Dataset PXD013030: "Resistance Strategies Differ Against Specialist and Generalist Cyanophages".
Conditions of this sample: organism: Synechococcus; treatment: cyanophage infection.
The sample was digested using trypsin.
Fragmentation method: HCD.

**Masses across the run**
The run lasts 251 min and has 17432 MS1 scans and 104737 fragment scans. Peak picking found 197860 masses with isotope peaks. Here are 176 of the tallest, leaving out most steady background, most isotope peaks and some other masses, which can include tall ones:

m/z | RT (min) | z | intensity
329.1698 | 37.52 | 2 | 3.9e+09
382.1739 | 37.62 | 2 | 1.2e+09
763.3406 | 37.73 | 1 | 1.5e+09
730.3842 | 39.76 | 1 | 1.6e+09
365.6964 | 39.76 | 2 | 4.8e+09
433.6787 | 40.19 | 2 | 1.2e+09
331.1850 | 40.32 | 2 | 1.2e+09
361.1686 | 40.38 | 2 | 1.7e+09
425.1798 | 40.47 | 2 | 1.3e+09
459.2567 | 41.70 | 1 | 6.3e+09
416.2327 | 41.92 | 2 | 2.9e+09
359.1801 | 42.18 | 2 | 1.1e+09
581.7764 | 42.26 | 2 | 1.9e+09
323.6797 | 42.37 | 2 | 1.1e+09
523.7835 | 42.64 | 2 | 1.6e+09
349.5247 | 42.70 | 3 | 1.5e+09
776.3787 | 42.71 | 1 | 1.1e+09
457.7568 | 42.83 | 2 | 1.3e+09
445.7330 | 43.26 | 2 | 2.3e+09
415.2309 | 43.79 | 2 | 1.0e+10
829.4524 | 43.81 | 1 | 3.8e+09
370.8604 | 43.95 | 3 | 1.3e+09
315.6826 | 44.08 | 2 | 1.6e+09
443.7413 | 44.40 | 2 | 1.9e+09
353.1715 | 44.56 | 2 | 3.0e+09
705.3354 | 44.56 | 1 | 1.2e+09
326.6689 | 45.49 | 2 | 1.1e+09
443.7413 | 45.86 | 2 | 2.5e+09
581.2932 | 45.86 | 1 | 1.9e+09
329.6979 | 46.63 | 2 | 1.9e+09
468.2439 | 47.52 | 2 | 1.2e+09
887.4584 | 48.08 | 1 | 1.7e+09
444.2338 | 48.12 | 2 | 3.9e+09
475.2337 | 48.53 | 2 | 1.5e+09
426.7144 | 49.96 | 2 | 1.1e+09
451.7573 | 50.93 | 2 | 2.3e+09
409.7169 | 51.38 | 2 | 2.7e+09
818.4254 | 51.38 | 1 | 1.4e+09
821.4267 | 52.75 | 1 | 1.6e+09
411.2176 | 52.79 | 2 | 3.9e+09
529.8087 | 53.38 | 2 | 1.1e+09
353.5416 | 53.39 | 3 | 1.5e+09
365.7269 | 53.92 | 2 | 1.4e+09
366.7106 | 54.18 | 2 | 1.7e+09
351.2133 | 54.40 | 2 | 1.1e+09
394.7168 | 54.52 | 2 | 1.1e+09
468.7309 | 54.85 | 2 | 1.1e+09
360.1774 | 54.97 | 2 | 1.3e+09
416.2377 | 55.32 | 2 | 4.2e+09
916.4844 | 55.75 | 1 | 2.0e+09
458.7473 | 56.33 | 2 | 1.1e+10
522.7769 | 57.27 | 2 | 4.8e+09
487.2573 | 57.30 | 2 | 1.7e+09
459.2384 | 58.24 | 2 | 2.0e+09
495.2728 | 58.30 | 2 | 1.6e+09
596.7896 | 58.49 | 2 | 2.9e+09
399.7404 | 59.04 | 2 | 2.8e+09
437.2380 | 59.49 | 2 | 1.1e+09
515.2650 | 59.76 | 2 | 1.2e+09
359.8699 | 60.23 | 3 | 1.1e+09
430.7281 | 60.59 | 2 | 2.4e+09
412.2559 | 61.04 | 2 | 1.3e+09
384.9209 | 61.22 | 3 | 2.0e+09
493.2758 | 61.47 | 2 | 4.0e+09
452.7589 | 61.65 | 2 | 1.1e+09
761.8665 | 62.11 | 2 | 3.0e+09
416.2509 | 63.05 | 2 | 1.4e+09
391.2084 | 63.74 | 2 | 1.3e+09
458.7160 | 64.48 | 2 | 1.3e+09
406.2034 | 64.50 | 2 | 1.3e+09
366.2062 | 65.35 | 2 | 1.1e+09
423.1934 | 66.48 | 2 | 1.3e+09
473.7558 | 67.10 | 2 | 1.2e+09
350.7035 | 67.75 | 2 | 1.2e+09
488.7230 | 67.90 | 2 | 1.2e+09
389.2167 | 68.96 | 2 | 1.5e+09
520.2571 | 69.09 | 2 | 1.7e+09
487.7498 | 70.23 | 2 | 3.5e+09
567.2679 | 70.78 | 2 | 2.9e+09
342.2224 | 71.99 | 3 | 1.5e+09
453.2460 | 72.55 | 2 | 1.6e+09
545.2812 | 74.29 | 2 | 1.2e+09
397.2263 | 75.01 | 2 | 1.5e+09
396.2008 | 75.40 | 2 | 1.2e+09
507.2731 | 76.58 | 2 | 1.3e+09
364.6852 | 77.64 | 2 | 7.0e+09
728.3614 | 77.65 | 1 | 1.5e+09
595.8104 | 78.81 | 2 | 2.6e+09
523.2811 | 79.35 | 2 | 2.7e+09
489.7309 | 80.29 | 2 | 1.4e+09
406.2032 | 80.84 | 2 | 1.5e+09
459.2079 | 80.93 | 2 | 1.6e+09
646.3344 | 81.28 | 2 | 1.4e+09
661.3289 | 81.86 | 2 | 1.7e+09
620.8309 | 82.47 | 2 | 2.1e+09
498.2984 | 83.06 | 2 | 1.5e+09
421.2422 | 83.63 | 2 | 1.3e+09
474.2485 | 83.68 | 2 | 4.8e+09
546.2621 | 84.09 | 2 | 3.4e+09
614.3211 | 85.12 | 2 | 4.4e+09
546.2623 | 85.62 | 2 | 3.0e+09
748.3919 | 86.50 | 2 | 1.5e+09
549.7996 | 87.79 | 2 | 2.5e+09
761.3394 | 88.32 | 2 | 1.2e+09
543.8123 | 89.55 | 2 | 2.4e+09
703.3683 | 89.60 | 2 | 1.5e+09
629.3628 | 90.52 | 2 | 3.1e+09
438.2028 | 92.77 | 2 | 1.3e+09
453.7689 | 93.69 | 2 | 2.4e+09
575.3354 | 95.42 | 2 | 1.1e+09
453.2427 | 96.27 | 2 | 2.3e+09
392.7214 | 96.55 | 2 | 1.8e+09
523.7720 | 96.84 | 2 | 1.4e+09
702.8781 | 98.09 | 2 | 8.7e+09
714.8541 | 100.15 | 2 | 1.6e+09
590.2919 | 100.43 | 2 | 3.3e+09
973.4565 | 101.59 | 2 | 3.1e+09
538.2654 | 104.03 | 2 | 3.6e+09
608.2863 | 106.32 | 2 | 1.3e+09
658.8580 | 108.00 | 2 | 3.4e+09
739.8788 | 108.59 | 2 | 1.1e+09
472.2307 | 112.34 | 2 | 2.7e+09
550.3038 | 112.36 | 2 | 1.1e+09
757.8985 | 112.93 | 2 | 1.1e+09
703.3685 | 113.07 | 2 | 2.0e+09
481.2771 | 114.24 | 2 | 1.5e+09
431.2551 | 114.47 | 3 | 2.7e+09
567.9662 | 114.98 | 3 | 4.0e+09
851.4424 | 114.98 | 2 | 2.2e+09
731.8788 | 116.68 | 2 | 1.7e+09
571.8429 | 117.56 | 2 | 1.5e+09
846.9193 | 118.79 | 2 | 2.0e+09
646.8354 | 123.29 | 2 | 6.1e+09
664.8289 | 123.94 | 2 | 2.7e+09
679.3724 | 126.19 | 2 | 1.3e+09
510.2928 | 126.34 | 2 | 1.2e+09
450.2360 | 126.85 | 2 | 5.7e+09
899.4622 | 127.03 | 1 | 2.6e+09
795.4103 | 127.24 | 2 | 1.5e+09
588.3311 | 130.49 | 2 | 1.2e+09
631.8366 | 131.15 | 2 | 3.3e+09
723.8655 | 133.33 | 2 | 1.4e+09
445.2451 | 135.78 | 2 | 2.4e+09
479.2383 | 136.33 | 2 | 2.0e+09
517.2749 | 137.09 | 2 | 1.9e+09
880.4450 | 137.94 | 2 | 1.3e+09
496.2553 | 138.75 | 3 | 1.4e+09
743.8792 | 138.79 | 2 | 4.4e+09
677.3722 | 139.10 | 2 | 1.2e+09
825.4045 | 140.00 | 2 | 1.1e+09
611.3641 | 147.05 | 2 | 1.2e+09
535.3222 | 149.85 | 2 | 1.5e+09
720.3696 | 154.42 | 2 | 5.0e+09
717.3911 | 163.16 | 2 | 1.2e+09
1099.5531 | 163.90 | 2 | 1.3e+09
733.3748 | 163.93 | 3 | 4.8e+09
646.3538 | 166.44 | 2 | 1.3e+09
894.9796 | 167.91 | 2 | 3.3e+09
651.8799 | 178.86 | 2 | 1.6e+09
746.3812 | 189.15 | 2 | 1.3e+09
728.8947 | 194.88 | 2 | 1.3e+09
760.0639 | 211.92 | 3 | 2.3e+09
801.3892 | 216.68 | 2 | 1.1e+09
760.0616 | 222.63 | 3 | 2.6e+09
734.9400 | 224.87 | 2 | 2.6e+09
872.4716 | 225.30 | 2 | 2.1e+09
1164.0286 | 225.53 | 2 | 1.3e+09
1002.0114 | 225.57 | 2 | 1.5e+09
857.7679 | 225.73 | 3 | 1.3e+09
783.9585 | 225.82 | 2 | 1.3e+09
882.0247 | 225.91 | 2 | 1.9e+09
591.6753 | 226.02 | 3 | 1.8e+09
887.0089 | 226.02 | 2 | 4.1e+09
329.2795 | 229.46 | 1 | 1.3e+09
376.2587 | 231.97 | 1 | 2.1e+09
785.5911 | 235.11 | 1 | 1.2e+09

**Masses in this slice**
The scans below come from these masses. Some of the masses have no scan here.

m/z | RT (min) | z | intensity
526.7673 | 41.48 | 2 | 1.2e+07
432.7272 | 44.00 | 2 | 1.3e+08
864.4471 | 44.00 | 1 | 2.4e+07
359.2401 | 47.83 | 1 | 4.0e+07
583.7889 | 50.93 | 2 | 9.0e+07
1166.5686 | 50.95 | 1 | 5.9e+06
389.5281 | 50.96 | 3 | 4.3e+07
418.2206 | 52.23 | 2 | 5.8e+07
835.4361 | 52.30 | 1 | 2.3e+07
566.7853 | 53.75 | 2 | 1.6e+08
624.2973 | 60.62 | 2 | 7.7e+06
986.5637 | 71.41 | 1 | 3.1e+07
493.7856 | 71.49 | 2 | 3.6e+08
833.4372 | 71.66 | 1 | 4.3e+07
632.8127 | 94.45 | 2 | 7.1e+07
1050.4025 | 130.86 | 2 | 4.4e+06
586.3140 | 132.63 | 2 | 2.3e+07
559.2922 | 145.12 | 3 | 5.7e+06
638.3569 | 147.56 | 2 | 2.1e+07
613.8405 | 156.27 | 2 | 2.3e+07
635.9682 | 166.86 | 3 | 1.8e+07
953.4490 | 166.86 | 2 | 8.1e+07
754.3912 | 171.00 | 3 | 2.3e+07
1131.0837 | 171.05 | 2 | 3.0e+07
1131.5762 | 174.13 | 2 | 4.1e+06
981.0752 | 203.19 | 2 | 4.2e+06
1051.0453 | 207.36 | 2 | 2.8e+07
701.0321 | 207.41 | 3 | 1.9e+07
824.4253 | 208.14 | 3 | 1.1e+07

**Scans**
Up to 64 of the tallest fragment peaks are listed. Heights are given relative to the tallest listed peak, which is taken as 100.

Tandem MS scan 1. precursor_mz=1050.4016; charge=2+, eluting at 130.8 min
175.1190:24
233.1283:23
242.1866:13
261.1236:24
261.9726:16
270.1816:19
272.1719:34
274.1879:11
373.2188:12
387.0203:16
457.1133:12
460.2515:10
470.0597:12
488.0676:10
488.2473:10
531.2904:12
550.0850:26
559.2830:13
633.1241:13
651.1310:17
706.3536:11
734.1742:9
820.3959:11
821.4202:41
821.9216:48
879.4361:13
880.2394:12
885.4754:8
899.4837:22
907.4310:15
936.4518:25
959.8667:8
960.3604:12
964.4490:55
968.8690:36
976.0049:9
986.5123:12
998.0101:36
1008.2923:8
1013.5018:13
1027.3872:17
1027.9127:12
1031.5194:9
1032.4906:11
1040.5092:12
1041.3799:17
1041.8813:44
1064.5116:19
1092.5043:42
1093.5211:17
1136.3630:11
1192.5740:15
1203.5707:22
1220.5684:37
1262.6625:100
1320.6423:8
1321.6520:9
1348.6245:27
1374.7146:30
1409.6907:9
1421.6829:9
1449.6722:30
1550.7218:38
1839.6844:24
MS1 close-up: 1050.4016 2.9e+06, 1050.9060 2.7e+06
Proposed peptides: no confident match

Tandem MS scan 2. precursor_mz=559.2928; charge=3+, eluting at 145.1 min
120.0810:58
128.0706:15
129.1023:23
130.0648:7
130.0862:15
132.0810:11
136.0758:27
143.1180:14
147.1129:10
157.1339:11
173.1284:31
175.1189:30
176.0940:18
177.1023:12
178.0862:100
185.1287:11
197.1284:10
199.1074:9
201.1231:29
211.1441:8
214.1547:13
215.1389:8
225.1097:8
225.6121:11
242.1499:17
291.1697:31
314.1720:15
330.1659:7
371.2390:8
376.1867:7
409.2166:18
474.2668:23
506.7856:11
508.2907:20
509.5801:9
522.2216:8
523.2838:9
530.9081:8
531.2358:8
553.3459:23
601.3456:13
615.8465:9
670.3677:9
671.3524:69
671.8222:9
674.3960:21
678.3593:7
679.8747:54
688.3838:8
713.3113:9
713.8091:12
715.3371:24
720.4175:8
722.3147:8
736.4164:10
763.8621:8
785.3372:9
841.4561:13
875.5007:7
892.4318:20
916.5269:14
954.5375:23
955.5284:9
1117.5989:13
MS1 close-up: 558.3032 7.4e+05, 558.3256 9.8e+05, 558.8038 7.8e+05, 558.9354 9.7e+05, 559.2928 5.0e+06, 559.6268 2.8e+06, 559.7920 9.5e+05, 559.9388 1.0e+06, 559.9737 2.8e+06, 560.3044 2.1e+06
Proposed peptides:
1. RPYLASM[+15.9949]GIYVFSR (99%)
Peak annotations:
m/z 120.0810: imm(F)
m/z 136.0758: imm(Y)
m/z 175.1189: y1
m/z 409.2166: y3
m/z 508.2907: y4
m/z 523.2838: int IYVF
m/z 601.3456: b5
m/z 670.3677: b6-H2O
m/z 671.3524: y5
m/z 688.3838: b6
m/z 841.4561: y7
m/z 892.4318: b8

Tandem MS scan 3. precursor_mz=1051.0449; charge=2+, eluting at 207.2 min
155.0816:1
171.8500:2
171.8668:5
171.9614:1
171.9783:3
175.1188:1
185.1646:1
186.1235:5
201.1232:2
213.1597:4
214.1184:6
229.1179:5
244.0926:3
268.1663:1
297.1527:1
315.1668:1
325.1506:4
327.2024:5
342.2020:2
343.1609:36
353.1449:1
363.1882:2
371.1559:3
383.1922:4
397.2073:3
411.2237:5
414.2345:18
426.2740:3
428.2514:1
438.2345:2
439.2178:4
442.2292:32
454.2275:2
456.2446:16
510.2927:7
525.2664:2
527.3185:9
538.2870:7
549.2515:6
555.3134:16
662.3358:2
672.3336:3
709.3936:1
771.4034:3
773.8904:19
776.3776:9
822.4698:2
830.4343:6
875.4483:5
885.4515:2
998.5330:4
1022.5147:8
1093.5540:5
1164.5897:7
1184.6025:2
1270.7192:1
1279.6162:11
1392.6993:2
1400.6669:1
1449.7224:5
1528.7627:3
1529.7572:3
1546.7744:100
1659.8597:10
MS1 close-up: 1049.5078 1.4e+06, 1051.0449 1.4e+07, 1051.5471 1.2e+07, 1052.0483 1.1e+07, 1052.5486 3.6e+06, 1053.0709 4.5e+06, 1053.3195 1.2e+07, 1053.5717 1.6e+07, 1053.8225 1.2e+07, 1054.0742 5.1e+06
Proposed peptides:
1. VENVLPGIDAAFVNIGESEK (99%)
Peak annotations:
m/z 155.0816: int PG
m/z 185.1646: int VL-CO
m/z 186.1235: int NV-CO
m/z 201.1232: a2
m/z 213.1597: int VL
m/z 214.1184: int NV
m/z 229.1179: b2
m/z 244.0926: int EN
m/z 268.1663: int LPG
m/z 315.1668: a3
m/z 325.1506: b3-H2O
m/z 327.2024: int NVL
m/z 343.1609: b3
m/z 363.1882: y3
m/z 383.1922: int PGID
m/z 414.2345: a4
m/z 442.2292: b4
m/z 454.2275: int PGIDA
m/z 456.2446: int ENVL
m/z 525.2664: int PGIDAA
m/z 527.3185: a5
m/z 538.2870: b5-NH3
m/z 549.2515: y5
m/z 555.3134: b5
m/z 662.3358: y6
m/z 709.3936: b7
m/z 773.8904: y15 2+
m/z 776.3776: y7
m/z 822.4698: b8
m/z 830.4343: y16 2+
m/z 875.4483: y8
m/z 1022.5147: y9
m/z 1093.5540: y10
m/z 1164.5897: y11
m/z 1279.6162: y12
m/z 1392.6993: y13
m/z 1449.7224: y14
m/z 1528.7627: y15-H2O
m/z 1529.7572: y15-NH3
m/z 1546.7744: y15
m/z 1659.8597: y16

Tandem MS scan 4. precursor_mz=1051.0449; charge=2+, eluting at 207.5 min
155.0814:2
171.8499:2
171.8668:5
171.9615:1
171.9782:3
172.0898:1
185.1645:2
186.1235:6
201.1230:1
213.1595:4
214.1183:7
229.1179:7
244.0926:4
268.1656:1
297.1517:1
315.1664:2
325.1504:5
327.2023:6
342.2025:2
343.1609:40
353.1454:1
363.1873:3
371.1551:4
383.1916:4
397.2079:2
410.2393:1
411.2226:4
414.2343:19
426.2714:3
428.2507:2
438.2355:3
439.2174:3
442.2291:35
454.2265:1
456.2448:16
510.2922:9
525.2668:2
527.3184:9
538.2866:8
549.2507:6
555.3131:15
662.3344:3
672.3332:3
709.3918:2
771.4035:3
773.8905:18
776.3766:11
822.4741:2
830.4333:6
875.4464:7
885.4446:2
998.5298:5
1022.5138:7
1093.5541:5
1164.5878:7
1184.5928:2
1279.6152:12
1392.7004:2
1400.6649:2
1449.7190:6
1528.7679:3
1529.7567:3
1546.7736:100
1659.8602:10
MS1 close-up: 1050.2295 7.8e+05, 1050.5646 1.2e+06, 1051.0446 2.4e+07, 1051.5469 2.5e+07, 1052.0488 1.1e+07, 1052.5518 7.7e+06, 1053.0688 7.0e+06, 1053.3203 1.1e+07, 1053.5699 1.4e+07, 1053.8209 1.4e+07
Same precursor as scan 3 and at about the same time. Recurring here: scan 3's y11, y12, y13, y14, y15, y15 2+, y16 and y16 2+.
Proposed peptides:
1. VENVLPGIDAAFVNIGESEK (99%)
Peak annotations:
m/z 155.0814: int PG
m/z 185.1645: int VL-CO
m/z 186.1235: int NV-CO
m/z 201.1230: a2
m/z 213.1595: int VL
m/z 214.1183: int NV
m/z 229.1179: b2
m/z 244.0926: int EN
m/z 268.1656: int LPG
m/z 315.1664: a3
m/z 325.1504: b3-H2O
m/z 327.2023: int NVL
m/z 343.1609: b3
m/z 363.1873: y3
m/z 383.1916: int PGID
m/z 414.2343: a4
m/z 442.2291: b4
m/z 454.2265: int PGIDA
m/z 456.2448: int ENVL
m/z 525.2668: int PGIDAA
m/z 527.3184: a5
m/z 538.2866: b5-NH3
m/z 549.2507: y5
m/z 555.3131: b5
m/z 662.3344: y6
m/z 709.3918: b7
m/z 773.8905: y15 2+
m/z 776.3766: y7
m/z 822.4741: b8
m/z 830.4333: y16 2+
m/z 875.4464: y8
m/z 1022.5138: y9
m/z 1093.5541: y10
m/z 1164.5878: y11
m/z 1279.6152: y12
m/z 1392.7004: y13
m/z 1449.7190: y14
m/z 1528.7679: y15-H2O
m/z 1529.7567: y15-NH3
m/z 1546.7736: y15
m/z 1659.8602: y16

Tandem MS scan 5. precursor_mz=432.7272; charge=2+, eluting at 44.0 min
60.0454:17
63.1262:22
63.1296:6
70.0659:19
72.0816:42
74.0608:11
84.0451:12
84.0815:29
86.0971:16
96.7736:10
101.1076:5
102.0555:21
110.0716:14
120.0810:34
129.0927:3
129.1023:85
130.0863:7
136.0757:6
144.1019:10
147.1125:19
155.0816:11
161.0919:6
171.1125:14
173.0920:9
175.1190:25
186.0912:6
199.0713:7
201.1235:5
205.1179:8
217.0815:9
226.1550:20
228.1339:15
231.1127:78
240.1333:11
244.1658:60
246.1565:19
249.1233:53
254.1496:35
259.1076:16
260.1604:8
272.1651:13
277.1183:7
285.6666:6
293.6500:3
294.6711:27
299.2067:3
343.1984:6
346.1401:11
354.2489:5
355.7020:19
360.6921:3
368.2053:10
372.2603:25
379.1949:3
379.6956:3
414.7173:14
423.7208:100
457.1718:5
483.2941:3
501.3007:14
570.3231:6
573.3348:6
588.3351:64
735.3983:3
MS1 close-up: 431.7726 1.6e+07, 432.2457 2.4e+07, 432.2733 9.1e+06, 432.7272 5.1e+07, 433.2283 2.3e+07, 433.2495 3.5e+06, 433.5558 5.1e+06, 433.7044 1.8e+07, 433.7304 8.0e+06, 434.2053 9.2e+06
Proposed peptides:
1. EFSEKPK (99%)
Peak annotations:
m/z 60.0454: imm(S)
m/z 70.0659: imm(P)
m/z 84.0451: imm(E-H2O)
m/z 84.0815: imm(K-NH3)
m/z 101.1076: imm(K)
m/z 102.0555: a1
m/z 120.0810: imm(F)
m/z 129.1023: y1-H2O
m/z 130.0863: y1-NH3
m/z 147.1125: y1
m/z 199.0713: int SE-H2O
m/z 217.0815: int SE
m/z 226.1550: y2-H2O
m/z 244.1658: y2
m/z 249.1233: a2
m/z 259.1076: b2-H2O
m/z 277.1183: b2
m/z 285.6666: y5-H2O 2+
m/z 294.6711: y5 2+
m/z 346.1401: b3-H2O
m/z 354.2489: y3-H2O
m/z 368.2053: y6 2+
m/z 372.2603: y3
m/z 423.7208: p-H2O 2+
m/z 483.2941: y4-H2O
m/z 501.3007: y4
m/z 570.3231: y5-H2O
m/z 588.3351: y5
m/z 735.3983: y6

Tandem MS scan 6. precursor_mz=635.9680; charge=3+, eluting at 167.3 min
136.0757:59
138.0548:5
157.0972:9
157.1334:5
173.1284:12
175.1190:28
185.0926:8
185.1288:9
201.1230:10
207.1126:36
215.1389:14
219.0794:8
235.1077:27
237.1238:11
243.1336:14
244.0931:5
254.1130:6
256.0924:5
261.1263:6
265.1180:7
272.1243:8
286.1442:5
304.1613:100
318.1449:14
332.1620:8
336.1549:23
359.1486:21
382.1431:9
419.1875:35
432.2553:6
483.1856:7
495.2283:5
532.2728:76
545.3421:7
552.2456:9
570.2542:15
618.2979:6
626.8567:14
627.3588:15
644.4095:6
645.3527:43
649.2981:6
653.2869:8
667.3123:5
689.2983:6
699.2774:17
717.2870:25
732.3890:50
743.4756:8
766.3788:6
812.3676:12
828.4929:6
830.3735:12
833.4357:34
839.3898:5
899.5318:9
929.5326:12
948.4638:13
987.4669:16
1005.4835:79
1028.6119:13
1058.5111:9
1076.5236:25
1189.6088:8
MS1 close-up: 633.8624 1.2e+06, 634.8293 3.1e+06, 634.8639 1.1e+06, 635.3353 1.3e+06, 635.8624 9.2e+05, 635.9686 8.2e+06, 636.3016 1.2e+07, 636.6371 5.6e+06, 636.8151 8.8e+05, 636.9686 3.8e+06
Proposed peptides:
1. YATYAM[+15.9949]LAGDTSILDER (99%)
Peak annotations:
m/z 136.0757: imm(Y)
m/z 157.1334: int LA-CO
m/z 173.1284: int SI-CO
m/z 175.1190: y1
m/z 185.1288: int LA
m/z 201.1230: int SI
m/z 207.1126: a2
m/z 219.0794: int AM[+15.9949]
m/z 235.1077: b2
m/z 237.1238: int TY-CO
m/z 244.0931: int AGD
m/z 261.1263: int M[+15.9949]L
m/z 265.1180: int TY
m/z 304.1613: y2
m/z 318.1449: b3-H2O
m/z 332.1620: int AM[+15.9949]L
m/z 336.1549: b3
m/z 382.1431: int YAM[+15.9949]
m/z 419.1875: y3
m/z 483.1856: int TYAM[+15.9949]
m/z 495.2283: int YAM[+15.9949]L
m/z 532.2728: y4
m/z 552.2456: b5-H2O
m/z 570.2542: b5
m/z 645.3527: y5
m/z 653.2869: b6-CH4SO
m/z 689.2983: a6
m/z 699.2774: b6-H2O
m/z 717.2870: b6
m/z 732.3890: y6
m/z 766.3788: b7-CH4SO
m/z 812.3676: b7-H2O
m/z 830.3735: b7
m/z 833.4357: y7
m/z 948.4638: y8
m/z 987.4669: y9-H2O
m/z 1005.4835: y9
m/z 1058.5111: y10-H2O
m/z 1076.5236: y10
m/z 1189.6088: y11

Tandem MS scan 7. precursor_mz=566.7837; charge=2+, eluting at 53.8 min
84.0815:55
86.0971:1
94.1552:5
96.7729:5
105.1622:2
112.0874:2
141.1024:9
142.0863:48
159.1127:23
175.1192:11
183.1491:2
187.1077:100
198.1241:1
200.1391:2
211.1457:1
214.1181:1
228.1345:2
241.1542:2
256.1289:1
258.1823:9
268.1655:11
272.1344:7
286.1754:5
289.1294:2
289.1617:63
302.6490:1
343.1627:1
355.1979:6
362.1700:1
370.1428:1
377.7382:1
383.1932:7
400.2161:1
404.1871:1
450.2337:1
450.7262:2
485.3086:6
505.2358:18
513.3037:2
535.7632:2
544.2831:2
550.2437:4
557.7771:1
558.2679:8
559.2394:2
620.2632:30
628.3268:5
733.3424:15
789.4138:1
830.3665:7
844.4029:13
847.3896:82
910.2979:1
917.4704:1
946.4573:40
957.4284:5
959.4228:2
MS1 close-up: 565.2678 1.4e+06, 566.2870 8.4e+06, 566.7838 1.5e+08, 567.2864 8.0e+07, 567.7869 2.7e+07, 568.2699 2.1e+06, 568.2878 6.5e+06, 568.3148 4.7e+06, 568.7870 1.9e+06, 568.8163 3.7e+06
Proposed peptides:
1. K[+58.0055]VNIDTDNR (75%)
2. another sequence or form (25%)
Peak annotations:
m/z 86.0971: imm(L/I)
m/z 112.0874: imm(R-NH3)
m/z 159.1127: a1
m/z 175.1192: y1
m/z 200.1391: int NI-CO
m/z 214.1181: int VN
m/z 228.1345: int NI
m/z 258.1823: a2
m/z 268.1655: b2-H2O
m/z 272.1344: y2-NH3
m/z 286.1754: b2
m/z 289.1617: y2
m/z 343.1627: int NID
m/z 383.1932: b3-NH3
m/z 400.2161: b3
m/z 404.1871: y3
m/z 485.3086: a4
m/z 505.2358: y4
m/z 513.3037: b4
m/z 557.7771: p-H2O 2+
m/z 558.2679: p-NH3 2+
m/z 620.2632: y5
m/z 628.3268: b5
m/z 733.3424: y6
m/z 830.3665: y7-NH3
m/z 844.4029: b7
m/z 847.3896: y7
m/z 946.4573: y8

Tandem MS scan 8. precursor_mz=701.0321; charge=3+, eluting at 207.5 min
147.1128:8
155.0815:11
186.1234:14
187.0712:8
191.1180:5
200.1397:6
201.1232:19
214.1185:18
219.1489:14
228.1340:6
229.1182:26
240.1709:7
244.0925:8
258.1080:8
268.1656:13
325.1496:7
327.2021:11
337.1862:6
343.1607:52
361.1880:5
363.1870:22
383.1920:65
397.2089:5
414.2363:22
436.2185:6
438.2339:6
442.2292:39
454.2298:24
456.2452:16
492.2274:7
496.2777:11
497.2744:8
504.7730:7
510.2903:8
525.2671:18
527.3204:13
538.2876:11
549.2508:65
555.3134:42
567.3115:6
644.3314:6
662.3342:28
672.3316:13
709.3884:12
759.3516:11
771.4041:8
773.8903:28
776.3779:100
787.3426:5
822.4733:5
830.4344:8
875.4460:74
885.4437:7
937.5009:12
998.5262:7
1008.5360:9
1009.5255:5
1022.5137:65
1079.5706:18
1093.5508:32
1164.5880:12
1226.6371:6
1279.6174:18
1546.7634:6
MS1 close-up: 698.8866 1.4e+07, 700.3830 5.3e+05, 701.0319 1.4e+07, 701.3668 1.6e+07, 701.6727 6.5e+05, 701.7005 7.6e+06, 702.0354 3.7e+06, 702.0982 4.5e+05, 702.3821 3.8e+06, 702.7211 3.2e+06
Same neutral mass as scan 3, at another charge and at about the same time. Recurring here: scan 3's y8, y9, y10, y11, y12, y15, y15 2+ and y16 2+.
Proposed peptides:
1. VENVLPGIDAAFVNIGESEK (99%)
Peak annotations:
m/z 147.1128: y1
m/z 155.0815: int PG
m/z 186.1234: int NV-CO
m/z 187.0712: int DA
m/z 200.1397: int NI-CO
m/z 201.1232: a2
m/z 214.1185: int NV
m/z 228.1340: int NI
m/z 229.1182: b2
m/z 244.0925: int EN
m/z 258.1080: int DAA
m/z 268.1656: int LPG
m/z 325.1496: b3-H2O
m/z 327.2021: int NVL
m/z 343.1607: b3
m/z 361.1880: int FVN
m/z 363.1870: y3
m/z 383.1920: int PGID
m/z 414.2363: a4
m/z 442.2292: b4
m/z 454.2298: int PGIDA
m/z 456.2452: int ENVL
m/z 492.2274: y4
m/z 525.2671: int PGIDAA
m/z 527.3204: a5
m/z 538.2876: b5-NH3
m/z 549.2508: y5
m/z 555.3134: b5
m/z 662.3342: y6
m/z 709.3884: b7
m/z 759.3516: y7-NH3
m/z 773.8903: y15 2+
m/z 776.3779: y7
m/z 822.4733: b8
m/z 830.4344: y16 2+
m/z 875.4460: y8
m/z 937.5009: b9
m/z 1008.5360: b10
m/z 1009.5255: b10 isotope
m/z 1022.5137: y9
m/z 1079.5706: b11
m/z 1093.5508: y10
m/z 1164.5880: y11
m/z 1226.6371: b12
m/z 1279.6174: y12
m/z 1546.7634: y15

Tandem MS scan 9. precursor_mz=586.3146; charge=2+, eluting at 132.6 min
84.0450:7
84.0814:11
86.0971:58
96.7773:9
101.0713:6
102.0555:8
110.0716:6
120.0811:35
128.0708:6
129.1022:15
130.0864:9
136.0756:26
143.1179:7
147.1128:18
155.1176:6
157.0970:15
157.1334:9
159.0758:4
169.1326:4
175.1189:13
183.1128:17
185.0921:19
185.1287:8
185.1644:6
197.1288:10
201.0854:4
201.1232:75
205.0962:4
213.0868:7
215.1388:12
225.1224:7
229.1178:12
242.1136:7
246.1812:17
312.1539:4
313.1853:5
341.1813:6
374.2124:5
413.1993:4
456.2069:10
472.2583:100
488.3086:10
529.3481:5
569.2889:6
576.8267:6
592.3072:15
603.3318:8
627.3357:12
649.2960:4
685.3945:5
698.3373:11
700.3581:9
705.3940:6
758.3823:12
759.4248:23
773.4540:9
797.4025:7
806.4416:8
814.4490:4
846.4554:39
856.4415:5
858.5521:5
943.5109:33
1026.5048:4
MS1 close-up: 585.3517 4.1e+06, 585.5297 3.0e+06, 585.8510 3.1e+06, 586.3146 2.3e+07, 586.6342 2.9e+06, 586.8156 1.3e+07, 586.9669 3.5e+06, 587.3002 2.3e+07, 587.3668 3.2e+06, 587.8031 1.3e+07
Proposed peptides:
1. DLPSGVDIEVK (99%)
Peak annotations:
m/z 84.0450: imm(E-H2O)
m/z 84.0814: imm(K-NH3)
m/z 86.0971: imm(L/I)
m/z 102.0555: imm(E)
m/z 129.1022: y1-H2O
m/z 130.0864: y1-NH3
m/z 147.1128: y1
m/z 157.0970: int GV
m/z 185.0921: int PS
m/z 201.1232: a2
m/z 229.1178: b2
m/z 242.1136: int PSG
m/z 246.1812: y2
m/z 341.1813: int PSGV
m/z 413.1993: b4
m/z 456.2069: int PSGVD
m/z 472.2583: y9 2+
m/z 488.3086: y4
m/z 569.2889: b6
m/z 603.3318: y5
m/z 759.4248: y7
m/z 797.4025: b8
m/z 846.4554: y8
m/z 943.5109: y9

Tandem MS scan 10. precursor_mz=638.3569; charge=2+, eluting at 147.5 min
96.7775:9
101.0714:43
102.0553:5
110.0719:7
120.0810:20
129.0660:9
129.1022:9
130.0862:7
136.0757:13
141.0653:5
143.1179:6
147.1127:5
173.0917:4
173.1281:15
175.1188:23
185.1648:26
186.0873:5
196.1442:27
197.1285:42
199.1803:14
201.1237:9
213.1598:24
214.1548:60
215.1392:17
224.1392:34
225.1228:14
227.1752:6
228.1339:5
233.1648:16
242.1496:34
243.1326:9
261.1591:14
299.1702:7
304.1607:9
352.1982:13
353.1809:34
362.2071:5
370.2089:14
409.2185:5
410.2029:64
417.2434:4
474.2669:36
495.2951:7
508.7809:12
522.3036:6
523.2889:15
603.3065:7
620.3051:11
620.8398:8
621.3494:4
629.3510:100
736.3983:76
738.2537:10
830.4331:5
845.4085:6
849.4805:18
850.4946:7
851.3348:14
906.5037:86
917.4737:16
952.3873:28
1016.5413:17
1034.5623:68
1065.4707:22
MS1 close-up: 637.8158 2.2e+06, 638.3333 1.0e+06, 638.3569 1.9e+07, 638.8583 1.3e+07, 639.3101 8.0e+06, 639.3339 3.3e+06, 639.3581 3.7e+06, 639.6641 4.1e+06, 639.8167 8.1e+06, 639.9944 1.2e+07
Proposed peptides:
1. QLQGLVYGLER (99%)
Peak annotations:
m/z 101.0714: a1
m/z 102.0553: imm(E)
m/z 136.0757: imm(Y)
m/z 175.1188: y1
m/z 185.1648: int LV-CO
m/z 186.0873: int QG
m/z 213.1598: int LV
m/z 214.1548: a2
m/z 215.1392: int LE-CO
m/z 224.1392: b2-H2O
m/z 225.1228: b2-NH3
m/z 242.1496: b2
m/z 243.1326: int LE
m/z 299.1702: int LQG
m/z 304.1607: y2
m/z 352.1982: b3-H2O
m/z 353.1809: b3-NH3
m/z 370.2089: b3
m/z 409.2185: b4-H2O
m/z 410.2029: b4-NH3
m/z 417.2434: y3
m/z 474.2669: y4
m/z 508.7809: y9-H2O 2+
m/z 522.3036: b5-H2O
m/z 523.2889: b5-NH3
m/z 620.3051: y5-NH3
m/z 629.3510: p-H2O 2+
m/z 736.3983: y6
m/z 849.4805: y7
m/z 850.4946: y7 isotope
m/z 906.5037: y8
m/z 1034.5623: y9

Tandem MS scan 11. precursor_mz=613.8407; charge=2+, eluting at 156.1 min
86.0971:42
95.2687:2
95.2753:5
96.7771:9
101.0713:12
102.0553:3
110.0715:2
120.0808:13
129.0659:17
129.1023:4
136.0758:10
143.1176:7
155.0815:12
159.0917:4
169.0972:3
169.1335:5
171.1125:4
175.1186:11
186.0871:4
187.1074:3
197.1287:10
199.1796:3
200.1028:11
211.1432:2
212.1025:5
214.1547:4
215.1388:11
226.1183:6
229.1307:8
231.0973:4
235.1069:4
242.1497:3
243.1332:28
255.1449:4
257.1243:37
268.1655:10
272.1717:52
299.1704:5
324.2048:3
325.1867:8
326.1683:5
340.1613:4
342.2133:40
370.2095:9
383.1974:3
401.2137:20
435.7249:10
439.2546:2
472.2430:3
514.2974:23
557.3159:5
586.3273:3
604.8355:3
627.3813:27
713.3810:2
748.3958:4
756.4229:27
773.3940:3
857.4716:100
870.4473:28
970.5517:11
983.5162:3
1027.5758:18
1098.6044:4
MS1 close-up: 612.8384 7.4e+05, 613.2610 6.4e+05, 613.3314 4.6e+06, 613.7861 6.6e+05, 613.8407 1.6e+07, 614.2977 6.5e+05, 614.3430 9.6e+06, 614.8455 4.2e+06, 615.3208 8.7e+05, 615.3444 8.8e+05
Proposed peptides:
1. GAAGITELLEPR (99%)
Peak annotations:
m/z 86.0971: imm(L/I)
m/z 101.0713: a2
m/z 102.0553: imm(E)
m/z 129.0659: b2
m/z 143.1176: int GI-CO
m/z 171.1125: int GI
m/z 175.1186: y1
m/z 197.1287: int IT-H2O
m/z 200.1028: b3
m/z 215.1388: int IT
m/z 229.1307: a4
m/z 231.0973: int TE
m/z 242.1497: int AGI
m/z 243.1332: int EL
m/z 255.1449: y2-NH3
m/z 257.1243: b4
m/z 272.1717: y2
m/z 342.2133: a5
m/z 370.2095: b5
m/z 383.1974: y3-H2O
m/z 401.2137: y3
m/z 514.2974: y4
m/z 604.8355: p-H2O 2+
m/z 627.3813: y5
m/z 713.3810: b8
m/z 756.4229: y6
m/z 857.4716: y7
m/z 970.5517: y8
m/z 1027.5758: y9
m/z 1098.6044: y10

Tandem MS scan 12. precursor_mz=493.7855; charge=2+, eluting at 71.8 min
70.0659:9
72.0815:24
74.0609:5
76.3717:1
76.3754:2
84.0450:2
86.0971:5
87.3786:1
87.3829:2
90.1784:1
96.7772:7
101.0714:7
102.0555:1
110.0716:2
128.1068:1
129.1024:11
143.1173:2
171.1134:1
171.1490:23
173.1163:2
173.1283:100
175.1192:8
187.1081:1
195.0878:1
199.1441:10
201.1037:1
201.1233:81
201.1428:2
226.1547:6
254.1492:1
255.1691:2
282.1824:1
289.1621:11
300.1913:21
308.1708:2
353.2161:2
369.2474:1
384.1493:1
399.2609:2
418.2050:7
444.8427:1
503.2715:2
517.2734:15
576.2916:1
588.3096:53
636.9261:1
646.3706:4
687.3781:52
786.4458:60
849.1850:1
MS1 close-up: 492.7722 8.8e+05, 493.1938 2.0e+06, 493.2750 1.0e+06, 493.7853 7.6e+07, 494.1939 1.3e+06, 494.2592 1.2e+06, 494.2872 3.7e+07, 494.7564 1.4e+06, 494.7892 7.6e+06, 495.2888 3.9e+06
Proposed peptides:
1. TVVVAVENR (99%)
Peak annotations:
m/z 72.0815: imm(V)
m/z 74.0609: a1
m/z 84.0450: imm(E-H2O)
m/z 102.0555: imm(E)
m/z 143.1173: int VA-CO
m/z 171.1134: int VA
m/z 171.1490: int VV-CO
m/z 173.1283: a2
m/z 175.1192: y1
m/z 199.1441: int VV
m/z 201.1233: b2
m/z 282.1824: b3-H2O
m/z 289.1621: y2
m/z 300.1913: b3
m/z 369.2474: int VVVA
m/z 399.2609: b4
m/z 418.2050: y3
m/z 517.2734: y4
m/z 588.3096: y5
m/z 687.3781: y6
m/z 786.4458: y7

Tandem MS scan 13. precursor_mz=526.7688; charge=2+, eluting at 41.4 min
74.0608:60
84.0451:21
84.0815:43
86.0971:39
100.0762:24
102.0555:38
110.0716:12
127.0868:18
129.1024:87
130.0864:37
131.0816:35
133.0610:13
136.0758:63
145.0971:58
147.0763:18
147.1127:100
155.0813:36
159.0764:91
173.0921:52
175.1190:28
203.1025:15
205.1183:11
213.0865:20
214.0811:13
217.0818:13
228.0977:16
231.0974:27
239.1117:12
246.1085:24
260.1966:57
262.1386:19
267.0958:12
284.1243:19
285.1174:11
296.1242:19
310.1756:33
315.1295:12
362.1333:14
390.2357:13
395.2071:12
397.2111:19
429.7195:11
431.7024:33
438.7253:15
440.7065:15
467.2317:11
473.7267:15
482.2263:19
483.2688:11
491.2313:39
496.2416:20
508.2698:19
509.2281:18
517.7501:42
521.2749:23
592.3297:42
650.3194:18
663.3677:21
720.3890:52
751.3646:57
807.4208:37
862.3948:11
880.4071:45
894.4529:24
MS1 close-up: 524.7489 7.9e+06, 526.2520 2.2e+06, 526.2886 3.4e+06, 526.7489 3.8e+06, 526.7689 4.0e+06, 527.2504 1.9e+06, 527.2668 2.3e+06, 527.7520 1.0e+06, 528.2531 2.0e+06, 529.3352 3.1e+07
Proposed peptides:
1. TGSSGAGTSTVK (90%)
Peak annotations:
m/z 74.0608: a1
m/z 84.0815: imm(K-NH3)
m/z 129.1024: y1-H2O
m/z 130.0864: y1-NH3
m/z 131.0816: a2
m/z 147.1127: y1
m/z 159.0764: b2
m/z 228.0977: b3-H2O
m/z 246.1085: b3
m/z 315.1295: b4-H2O
m/z 395.2071: y9-H2O 2+
m/z 438.7253: y10-H2O 2+
m/z 467.2317: y11-H2O 2+
m/z 592.3297: y6
m/z 663.3677: y7
m/z 720.3890: y8
m/z 807.4208: y9
m/z 894.4529: y10

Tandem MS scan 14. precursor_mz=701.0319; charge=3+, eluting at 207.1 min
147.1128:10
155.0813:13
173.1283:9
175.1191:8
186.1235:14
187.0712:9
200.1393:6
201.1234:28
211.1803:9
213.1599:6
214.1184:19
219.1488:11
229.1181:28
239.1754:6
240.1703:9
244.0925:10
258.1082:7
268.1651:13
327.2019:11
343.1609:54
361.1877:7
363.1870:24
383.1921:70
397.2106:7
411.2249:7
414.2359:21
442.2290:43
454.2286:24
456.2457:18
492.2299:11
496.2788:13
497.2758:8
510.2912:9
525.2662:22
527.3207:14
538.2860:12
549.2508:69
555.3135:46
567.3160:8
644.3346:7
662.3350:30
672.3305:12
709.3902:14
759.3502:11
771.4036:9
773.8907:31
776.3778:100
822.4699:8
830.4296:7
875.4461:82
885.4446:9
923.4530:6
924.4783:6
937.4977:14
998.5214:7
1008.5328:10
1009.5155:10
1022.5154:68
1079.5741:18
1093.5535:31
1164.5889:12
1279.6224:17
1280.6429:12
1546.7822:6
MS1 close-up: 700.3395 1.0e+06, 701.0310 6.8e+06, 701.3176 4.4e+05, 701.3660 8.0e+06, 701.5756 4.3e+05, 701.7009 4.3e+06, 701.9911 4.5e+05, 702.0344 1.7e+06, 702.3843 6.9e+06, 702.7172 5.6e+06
The same precursor as scan 8 and at about the same time. Shared peaks include that scan's y8, y9, y10, y11, y12, y15, y15 2+ and y16 2+.
Proposed peptides:
1. VENVLPGIDAAFVNIGESEK (99%)
Peak annotations:
m/z 147.1128: y1
m/z 155.0813: int PG
m/z 186.1235: int NV-CO
m/z 187.0712: int DA
m/z 201.1234: a2
m/z 213.1599: int VL
m/z 214.1184: int NV
m/z 229.1181: b2
m/z 244.0925: int EN
m/z 258.1082: int DAA
m/z 268.1651: int LPG
m/z 327.2019: int NVL
m/z 343.1609: b3
m/z 361.1877: int FVN
m/z 363.1870: y3
m/z 383.1921: int PGID
m/z 414.2359: a4
m/z 442.2290: b4
m/z 454.2286: int PGIDA
m/z 456.2457: int ENVL
m/z 492.2299: y4
m/z 525.2662: int PGIDAA
m/z 527.3207: a5
m/z 538.2860: b5-NH3
m/z 549.2508: y5
m/z 555.3135: b5
m/z 662.3350: y6
m/z 709.3902: b7
m/z 759.3502: y7-NH3
m/z 773.8907: y15 2+
m/z 776.3778: y7
m/z 822.4699: b8
m/z 830.4296: y16 2+
m/z 875.4461: y8
m/z 937.4977: b9
m/z 1008.5328: b10
m/z 1022.5154: y9
m/z 1079.5741: b11
m/z 1093.5535: y10
m/z 1164.5889: y11
m/z 1279.6224: y12
m/z 1280.6429: y12 isotope
m/z 1546.7822: y15

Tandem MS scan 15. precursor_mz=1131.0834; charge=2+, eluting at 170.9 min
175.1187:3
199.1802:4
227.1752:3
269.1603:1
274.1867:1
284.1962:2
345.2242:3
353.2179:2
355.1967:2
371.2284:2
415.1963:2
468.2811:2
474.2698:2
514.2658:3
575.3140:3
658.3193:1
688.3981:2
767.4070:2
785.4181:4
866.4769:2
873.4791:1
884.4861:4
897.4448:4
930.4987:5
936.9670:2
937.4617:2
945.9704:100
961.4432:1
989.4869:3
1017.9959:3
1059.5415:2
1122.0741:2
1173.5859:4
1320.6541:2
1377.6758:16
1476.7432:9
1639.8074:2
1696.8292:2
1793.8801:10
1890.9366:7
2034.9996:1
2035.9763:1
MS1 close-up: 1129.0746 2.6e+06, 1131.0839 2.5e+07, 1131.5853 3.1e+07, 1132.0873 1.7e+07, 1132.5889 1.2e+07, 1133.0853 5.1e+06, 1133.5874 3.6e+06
Proposed peptides:
1. LIGSPPGYVGFNEGGQLTEAVR (99%)
Peak annotations:
m/z 175.1187: y1
m/z 199.1802: a2
m/z 227.1752: b2
m/z 274.1867: y2
m/z 284.1962: b3
m/z 345.2242: y3
m/z 353.2179: b4-H2O
m/z 355.1967: int IGSP
m/z 371.2284: b4
m/z 415.1963: int PPGY
m/z 468.2811: b5
m/z 474.2698: y4
m/z 514.2658: int PPGYV
m/z 575.3140: y5
m/z 688.3981: y6
m/z 767.4070: b8-H2O
m/z 785.4181: b8
m/z 866.4769: b9-H2O
m/z 873.4791: y8
m/z 884.4861: b9
m/z 897.4448: y17 2+
m/z 930.4987: y9
m/z 936.9670: y18-H2O 2+
m/z 937.4617: y18-NH3 2+
m/z 945.9704: y18 2+
m/z 989.4869: y19 2+
m/z 1017.9959: y20 2+
m/z 1059.5415: y10
m/z 1122.0741: p-H2O 2+
m/z 1173.5859: y11
m/z 1320.6541: y12
m/z 1377.6758: y13
m/z 1476.7432: y14
m/z 1639.8074: y15
m/z 1696.8292: y16
m/z 1793.8801: y17
m/z 1890.9366: y18
m/z 2034.9996: y20
m/z 2035.9763: y20 isotope

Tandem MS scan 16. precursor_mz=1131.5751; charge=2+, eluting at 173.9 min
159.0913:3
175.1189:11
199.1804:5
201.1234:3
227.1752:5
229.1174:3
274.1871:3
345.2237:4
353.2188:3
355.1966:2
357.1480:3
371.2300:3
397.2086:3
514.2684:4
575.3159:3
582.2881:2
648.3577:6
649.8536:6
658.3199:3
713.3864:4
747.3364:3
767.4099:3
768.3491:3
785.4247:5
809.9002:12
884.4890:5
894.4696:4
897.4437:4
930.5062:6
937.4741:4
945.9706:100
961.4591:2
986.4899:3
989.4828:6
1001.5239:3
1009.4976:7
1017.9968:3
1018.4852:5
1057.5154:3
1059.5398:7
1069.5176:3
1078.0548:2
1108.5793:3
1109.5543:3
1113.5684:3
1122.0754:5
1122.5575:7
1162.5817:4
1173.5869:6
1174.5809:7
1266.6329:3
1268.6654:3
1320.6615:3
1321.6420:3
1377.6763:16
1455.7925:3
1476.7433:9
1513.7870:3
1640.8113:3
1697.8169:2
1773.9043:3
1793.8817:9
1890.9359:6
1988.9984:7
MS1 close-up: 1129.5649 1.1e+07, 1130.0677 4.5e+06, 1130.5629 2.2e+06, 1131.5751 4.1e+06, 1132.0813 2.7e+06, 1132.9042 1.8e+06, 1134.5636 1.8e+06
Proposed peptides:
1. LIGSPPGYVGFNEGGQLTEAVR with an M+1 precursor (90%)
Peak annotations:
m/z 175.1189: y1
m/z 199.1804: a2
m/z 227.1752: b2
m/z 274.1871: y2
m/z 345.2237: y3
m/z 353.2188: b4-H2O
m/z 355.1966: int IGSP
m/z 371.2300: b4
m/z 514.2684: int PPGYV
m/z 575.3159: y5
m/z 767.4099: b8-H2O
m/z 785.4247: b8
m/z 884.4890: b9
m/z 897.4437: y17 2+
m/z 930.5062: y9
m/z 945.9706: y18 2+
m/z 989.4828: y19 2+
m/z 1017.9968: y20 2+
m/z 1018.4852: y20 2+ isotope
m/z 1059.5398: y10
m/z 1122.0754: p-H2O 2+
m/z 1173.5869: y11
m/z 1174.5809: y11 isotope
m/z 1320.6615: y12
m/z 1377.6763: y13
m/z 1476.7433: y14
m/z 1793.8817: y17
m/z 1890.9359: y18

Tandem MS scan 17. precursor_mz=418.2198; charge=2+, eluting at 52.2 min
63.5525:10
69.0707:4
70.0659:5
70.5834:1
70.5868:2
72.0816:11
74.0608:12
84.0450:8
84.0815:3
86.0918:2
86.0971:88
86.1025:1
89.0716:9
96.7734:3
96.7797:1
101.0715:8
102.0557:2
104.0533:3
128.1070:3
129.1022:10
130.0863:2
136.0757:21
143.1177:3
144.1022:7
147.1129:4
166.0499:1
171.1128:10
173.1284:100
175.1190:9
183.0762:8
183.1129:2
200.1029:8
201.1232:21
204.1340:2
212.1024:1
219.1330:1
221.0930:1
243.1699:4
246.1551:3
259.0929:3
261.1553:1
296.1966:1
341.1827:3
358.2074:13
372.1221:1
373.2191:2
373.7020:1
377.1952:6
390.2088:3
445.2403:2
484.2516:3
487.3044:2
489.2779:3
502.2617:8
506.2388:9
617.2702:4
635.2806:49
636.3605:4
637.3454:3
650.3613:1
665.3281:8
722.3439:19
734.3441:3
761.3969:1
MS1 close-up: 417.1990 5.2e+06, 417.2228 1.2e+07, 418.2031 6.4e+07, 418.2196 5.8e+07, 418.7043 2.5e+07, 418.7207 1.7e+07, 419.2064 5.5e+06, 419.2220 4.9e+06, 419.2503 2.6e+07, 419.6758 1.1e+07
Proposed peptides:
1. IGYGSPNK (99%)
Peak annotations:
m/z 70.0659: imm(P)
m/z 84.0815: imm(K-NH3)
m/z 86.0971: imm(L/I)
m/z 129.1022: y1-H2O
m/z 130.0863: y1-NH3
m/z 136.0757: imm(Y)
m/z 143.1177: a2
m/z 147.1129: y1
m/z 171.1128: b2
m/z 261.1553: y2
m/z 341.1827: y3-NH3
m/z 358.2074: y3
m/z 445.2403: y4
m/z 484.2516: y5-H2O
m/z 502.2617: y5
m/z 665.3281: y6
m/z 722.3439: y7

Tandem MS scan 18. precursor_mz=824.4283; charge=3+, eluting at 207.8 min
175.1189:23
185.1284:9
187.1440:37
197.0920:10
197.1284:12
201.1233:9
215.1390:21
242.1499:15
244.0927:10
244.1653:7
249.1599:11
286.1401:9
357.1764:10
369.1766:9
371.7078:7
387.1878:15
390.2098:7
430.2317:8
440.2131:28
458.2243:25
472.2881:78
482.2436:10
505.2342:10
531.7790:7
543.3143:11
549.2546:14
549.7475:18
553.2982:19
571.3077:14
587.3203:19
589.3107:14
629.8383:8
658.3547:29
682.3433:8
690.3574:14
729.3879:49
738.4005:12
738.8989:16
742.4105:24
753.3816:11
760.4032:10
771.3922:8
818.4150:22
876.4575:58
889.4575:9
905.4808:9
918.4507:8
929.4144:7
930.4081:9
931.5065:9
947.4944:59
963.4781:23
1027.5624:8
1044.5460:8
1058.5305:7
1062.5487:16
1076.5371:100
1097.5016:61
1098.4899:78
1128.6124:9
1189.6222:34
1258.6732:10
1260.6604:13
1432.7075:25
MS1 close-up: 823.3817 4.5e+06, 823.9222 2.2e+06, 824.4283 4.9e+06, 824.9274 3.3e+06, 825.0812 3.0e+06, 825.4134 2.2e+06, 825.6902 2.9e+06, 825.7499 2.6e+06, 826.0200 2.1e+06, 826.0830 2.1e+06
Proposed peptides:
1. YLGETVTQAVIPVPAYFNDSQR with an M+3 precursor (90%)
Peak annotations:
m/z 175.1189: y1
m/z 249.1599: a2
m/z 390.2098: y3
m/z 505.2342: y4
m/z 549.2546: y9 2+
m/z 549.7475: y9 2+ isotope
m/z 929.4144: y7
m/z 930.4081: y7 isotope
m/z 963.4781: b9
m/z 1044.5460: b10-H2O
m/z 1062.5487: b10
m/z 1097.5016: y9
m/z 1098.4899: y9 isotope

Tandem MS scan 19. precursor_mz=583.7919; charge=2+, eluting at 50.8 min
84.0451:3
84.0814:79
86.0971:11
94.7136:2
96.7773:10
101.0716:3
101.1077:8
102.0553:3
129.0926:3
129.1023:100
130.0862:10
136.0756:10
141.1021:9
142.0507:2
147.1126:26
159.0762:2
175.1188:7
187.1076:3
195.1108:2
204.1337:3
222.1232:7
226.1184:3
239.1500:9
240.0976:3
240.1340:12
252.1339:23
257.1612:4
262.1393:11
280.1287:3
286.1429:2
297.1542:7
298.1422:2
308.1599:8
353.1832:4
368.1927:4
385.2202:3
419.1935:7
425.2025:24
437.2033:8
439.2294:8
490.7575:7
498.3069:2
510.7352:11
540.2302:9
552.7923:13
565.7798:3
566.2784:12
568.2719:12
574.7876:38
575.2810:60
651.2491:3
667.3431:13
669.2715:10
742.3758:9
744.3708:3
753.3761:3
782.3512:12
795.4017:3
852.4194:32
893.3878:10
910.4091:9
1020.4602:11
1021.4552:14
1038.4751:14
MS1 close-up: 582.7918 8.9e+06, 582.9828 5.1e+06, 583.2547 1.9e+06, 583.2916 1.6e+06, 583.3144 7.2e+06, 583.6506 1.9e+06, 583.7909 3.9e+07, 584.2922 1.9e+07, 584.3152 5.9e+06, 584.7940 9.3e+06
Proposed peptides:
1. KQQIEDYDK (90%)
Peak annotations:
m/z 84.0451: imm(E-H2O)
m/z 84.0814: imm(K-NH3)
m/z 86.0971: imm(L/I)
m/z 101.0716: imm(Q)
m/z 101.1077: a1
m/z 102.0553: imm(E)
m/z 129.1023: y1-H2O
m/z 130.0862: y1-NH3
m/z 136.0756: imm(Y)
m/z 147.1126: y1
m/z 239.1500: b2-H2O
m/z 240.1340: b2-NH3
m/z 257.1612: b2
m/z 262.1393: y2
m/z 368.1927: b3-NH3
m/z 385.2202: b3
m/z 425.2025: y3
m/z 498.3069: b4
m/z 510.7352: b8 2+
m/z 540.2302: y4
m/z 574.7876: p-H2O 2+
m/z 575.2810: p-NH3 2+
m/z 669.2715: y5
m/z 742.3758: b6
m/z 782.3512: y6
m/z 893.3878: y7-NH3
m/z 910.4091: y7
m/z 1020.4602: b8
m/z 1021.4552: y8-NH3
m/z 1038.4751: y8

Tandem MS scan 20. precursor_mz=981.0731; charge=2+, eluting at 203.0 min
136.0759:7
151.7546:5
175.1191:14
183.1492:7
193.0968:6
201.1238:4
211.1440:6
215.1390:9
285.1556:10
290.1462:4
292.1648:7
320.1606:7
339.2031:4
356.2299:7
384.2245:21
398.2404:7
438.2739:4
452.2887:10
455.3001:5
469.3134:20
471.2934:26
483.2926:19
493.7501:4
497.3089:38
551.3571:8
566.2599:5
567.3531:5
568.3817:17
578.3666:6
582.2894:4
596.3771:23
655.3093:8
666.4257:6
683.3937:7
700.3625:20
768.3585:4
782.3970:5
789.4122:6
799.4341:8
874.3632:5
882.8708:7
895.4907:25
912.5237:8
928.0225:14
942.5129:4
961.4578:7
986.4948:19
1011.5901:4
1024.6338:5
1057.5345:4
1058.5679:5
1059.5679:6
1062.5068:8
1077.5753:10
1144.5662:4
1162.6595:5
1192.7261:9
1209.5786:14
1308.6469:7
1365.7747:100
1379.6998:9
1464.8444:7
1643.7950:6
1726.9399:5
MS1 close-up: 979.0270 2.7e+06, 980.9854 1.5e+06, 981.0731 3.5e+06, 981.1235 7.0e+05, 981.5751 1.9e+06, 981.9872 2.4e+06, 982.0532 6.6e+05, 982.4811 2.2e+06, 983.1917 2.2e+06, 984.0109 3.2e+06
Proposed peptides:
1. VLGGGIVPGSLVLVGGDPGIGK (45%)
2. VLGGGLVPGSLVLVGGDPGIGK (45%)
Mass alone cannot separate the I and L versions.
Peak annotations, taking the likeliest candidate:
m/z 201.1238: int SL
m/z 285.1556: int LGGG
m/z 356.2299: y4-H2O
m/z 384.2245: b5
m/z 469.3134: a6
m/z 471.2934: y5
m/z 497.3089: b6
m/z 567.3531: int PGSLVL
m/z 568.3817: a7
m/z 578.3666: b7-H2O
m/z 596.3771: b7
m/z 683.3937: y15 2+
m/z 700.3625: y8
m/z 799.4341: y9
m/z 895.4907: y10-NH3
m/z 912.5237: y10
m/z 1011.5901: y11
m/z 1365.7747: y15
m/z 1464.8444: y16

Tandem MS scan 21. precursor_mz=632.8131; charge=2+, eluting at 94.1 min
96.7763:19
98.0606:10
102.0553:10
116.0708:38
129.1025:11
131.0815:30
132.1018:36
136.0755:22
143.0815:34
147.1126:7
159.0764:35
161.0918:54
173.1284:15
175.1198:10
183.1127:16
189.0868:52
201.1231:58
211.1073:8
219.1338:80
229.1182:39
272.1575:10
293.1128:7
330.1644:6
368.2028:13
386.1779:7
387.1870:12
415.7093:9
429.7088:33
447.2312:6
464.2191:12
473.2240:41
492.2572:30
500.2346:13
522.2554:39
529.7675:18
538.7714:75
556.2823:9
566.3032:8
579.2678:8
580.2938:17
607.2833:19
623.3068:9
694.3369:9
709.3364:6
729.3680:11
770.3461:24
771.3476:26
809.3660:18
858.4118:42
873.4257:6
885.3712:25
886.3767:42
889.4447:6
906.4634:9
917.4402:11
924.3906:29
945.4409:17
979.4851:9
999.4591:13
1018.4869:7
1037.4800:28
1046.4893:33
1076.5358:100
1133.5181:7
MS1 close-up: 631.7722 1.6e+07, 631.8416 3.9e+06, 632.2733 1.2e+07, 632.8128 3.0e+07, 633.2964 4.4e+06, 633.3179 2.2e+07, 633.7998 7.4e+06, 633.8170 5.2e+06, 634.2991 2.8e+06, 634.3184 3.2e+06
Proposed peptides:
1. NTPSRPTYESL (80%)
2. another sequence or form (20%)
Peak annotations:
m/z 102.0553: imm(E)
m/z 132.1018: y1
m/z 136.0755: imm(Y)
m/z 201.1231: y2-H2O
m/z 219.1338: y2
m/z 330.1644: y3-H2O
m/z 556.2823: b5
m/z 709.3364: y6
m/z 889.4447: a8
m/z 917.4402: b8
m/z 1018.4869: a9
m/z 1046.4893: b9
m/z 1133.5181: b10

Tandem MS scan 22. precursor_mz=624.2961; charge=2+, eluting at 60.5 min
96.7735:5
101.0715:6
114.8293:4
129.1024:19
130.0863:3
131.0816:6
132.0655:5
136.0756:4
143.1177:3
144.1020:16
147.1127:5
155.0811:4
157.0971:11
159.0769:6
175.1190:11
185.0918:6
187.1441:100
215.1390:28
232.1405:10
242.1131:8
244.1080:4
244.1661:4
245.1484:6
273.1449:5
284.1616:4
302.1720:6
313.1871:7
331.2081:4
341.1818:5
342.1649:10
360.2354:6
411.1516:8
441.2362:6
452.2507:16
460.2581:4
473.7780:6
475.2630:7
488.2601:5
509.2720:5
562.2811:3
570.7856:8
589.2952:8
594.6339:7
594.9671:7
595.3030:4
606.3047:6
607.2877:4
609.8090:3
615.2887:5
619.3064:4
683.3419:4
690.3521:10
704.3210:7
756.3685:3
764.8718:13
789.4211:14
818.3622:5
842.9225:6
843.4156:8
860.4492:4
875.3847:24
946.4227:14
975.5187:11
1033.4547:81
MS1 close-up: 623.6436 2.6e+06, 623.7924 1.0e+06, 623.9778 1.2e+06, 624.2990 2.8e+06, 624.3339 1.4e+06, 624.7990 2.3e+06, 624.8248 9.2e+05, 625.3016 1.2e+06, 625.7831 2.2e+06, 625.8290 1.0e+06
Proposed peptides:
1. TISAGNDEEVGR (99%)
Peak annotations:
m/z 129.1024: int VG-CO
m/z 131.0816: int SA-CO
m/z 157.0971: int VG
m/z 159.0769: int SA
m/z 175.1190: y1
m/z 187.1441: a2
m/z 215.1390: b2
m/z 232.1405: y2
m/z 284.1616: b3-H2O
m/z 302.1720: b3
m/z 331.2081: y3
m/z 589.2952: y5
m/z 615.2887: p-H2O 2+
m/z 704.3210: y6
m/z 818.3622: y7
m/z 875.3847: y8
m/z 946.4227: y9
m/z 1033.4547: y10

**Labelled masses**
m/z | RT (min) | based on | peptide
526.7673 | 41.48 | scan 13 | TGSSGAGTSTVK
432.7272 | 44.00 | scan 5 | EFSEKPK
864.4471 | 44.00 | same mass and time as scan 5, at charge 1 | EFSEKPK
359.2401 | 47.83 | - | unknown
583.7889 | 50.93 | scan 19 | KQQIEDYDK
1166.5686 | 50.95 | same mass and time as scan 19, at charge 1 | KQQIEDYDK
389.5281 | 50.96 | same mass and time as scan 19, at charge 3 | KQQIEDYDK
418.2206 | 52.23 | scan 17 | IGYGSPNK
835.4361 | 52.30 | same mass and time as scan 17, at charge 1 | IGYGSPNK
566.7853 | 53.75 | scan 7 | K[+58.0055]VNIDTDNR (uncertain)
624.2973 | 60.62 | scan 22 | TISAGNDEEVGR
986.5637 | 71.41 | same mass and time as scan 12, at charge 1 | TVVVAVENR
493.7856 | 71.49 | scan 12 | TVVVAVENR
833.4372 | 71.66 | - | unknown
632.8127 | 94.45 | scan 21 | NTPSRPTYESL (uncertain)
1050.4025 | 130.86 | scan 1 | unknown
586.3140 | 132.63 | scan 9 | DLPSGVDIEVK
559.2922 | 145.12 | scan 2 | RPYLASM[+15.9949]GIYVFSR
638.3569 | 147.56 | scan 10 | QLQGLVYGLER
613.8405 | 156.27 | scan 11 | GAAGITELLEPR
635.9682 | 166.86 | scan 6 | YATYAM[+15.9949]LAGDTSILDER
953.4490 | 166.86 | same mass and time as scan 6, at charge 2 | YATYAM[+15.9949]LAGDTSILDER
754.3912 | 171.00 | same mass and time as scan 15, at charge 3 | LIGSPPGYVGFNEGGQLTEAVR
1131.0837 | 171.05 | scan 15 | LIGSPPGYVGFNEGGQLTEAVR
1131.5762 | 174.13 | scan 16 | LIGSPPGYVGFNEGGQLTEAVR with an M+1 precursor
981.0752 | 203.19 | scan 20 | VLGGGIVPGSLVLVGGDPGIGK (I or L uncertain)
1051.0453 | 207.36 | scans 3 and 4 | VENVLPGIDAAFVNIGESEK
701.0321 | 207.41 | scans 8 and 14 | VENVLPGIDAAFVNIGESEK
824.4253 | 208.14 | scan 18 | YLGETVTQAVIPVPAYFNDSQR with an M+3 precursor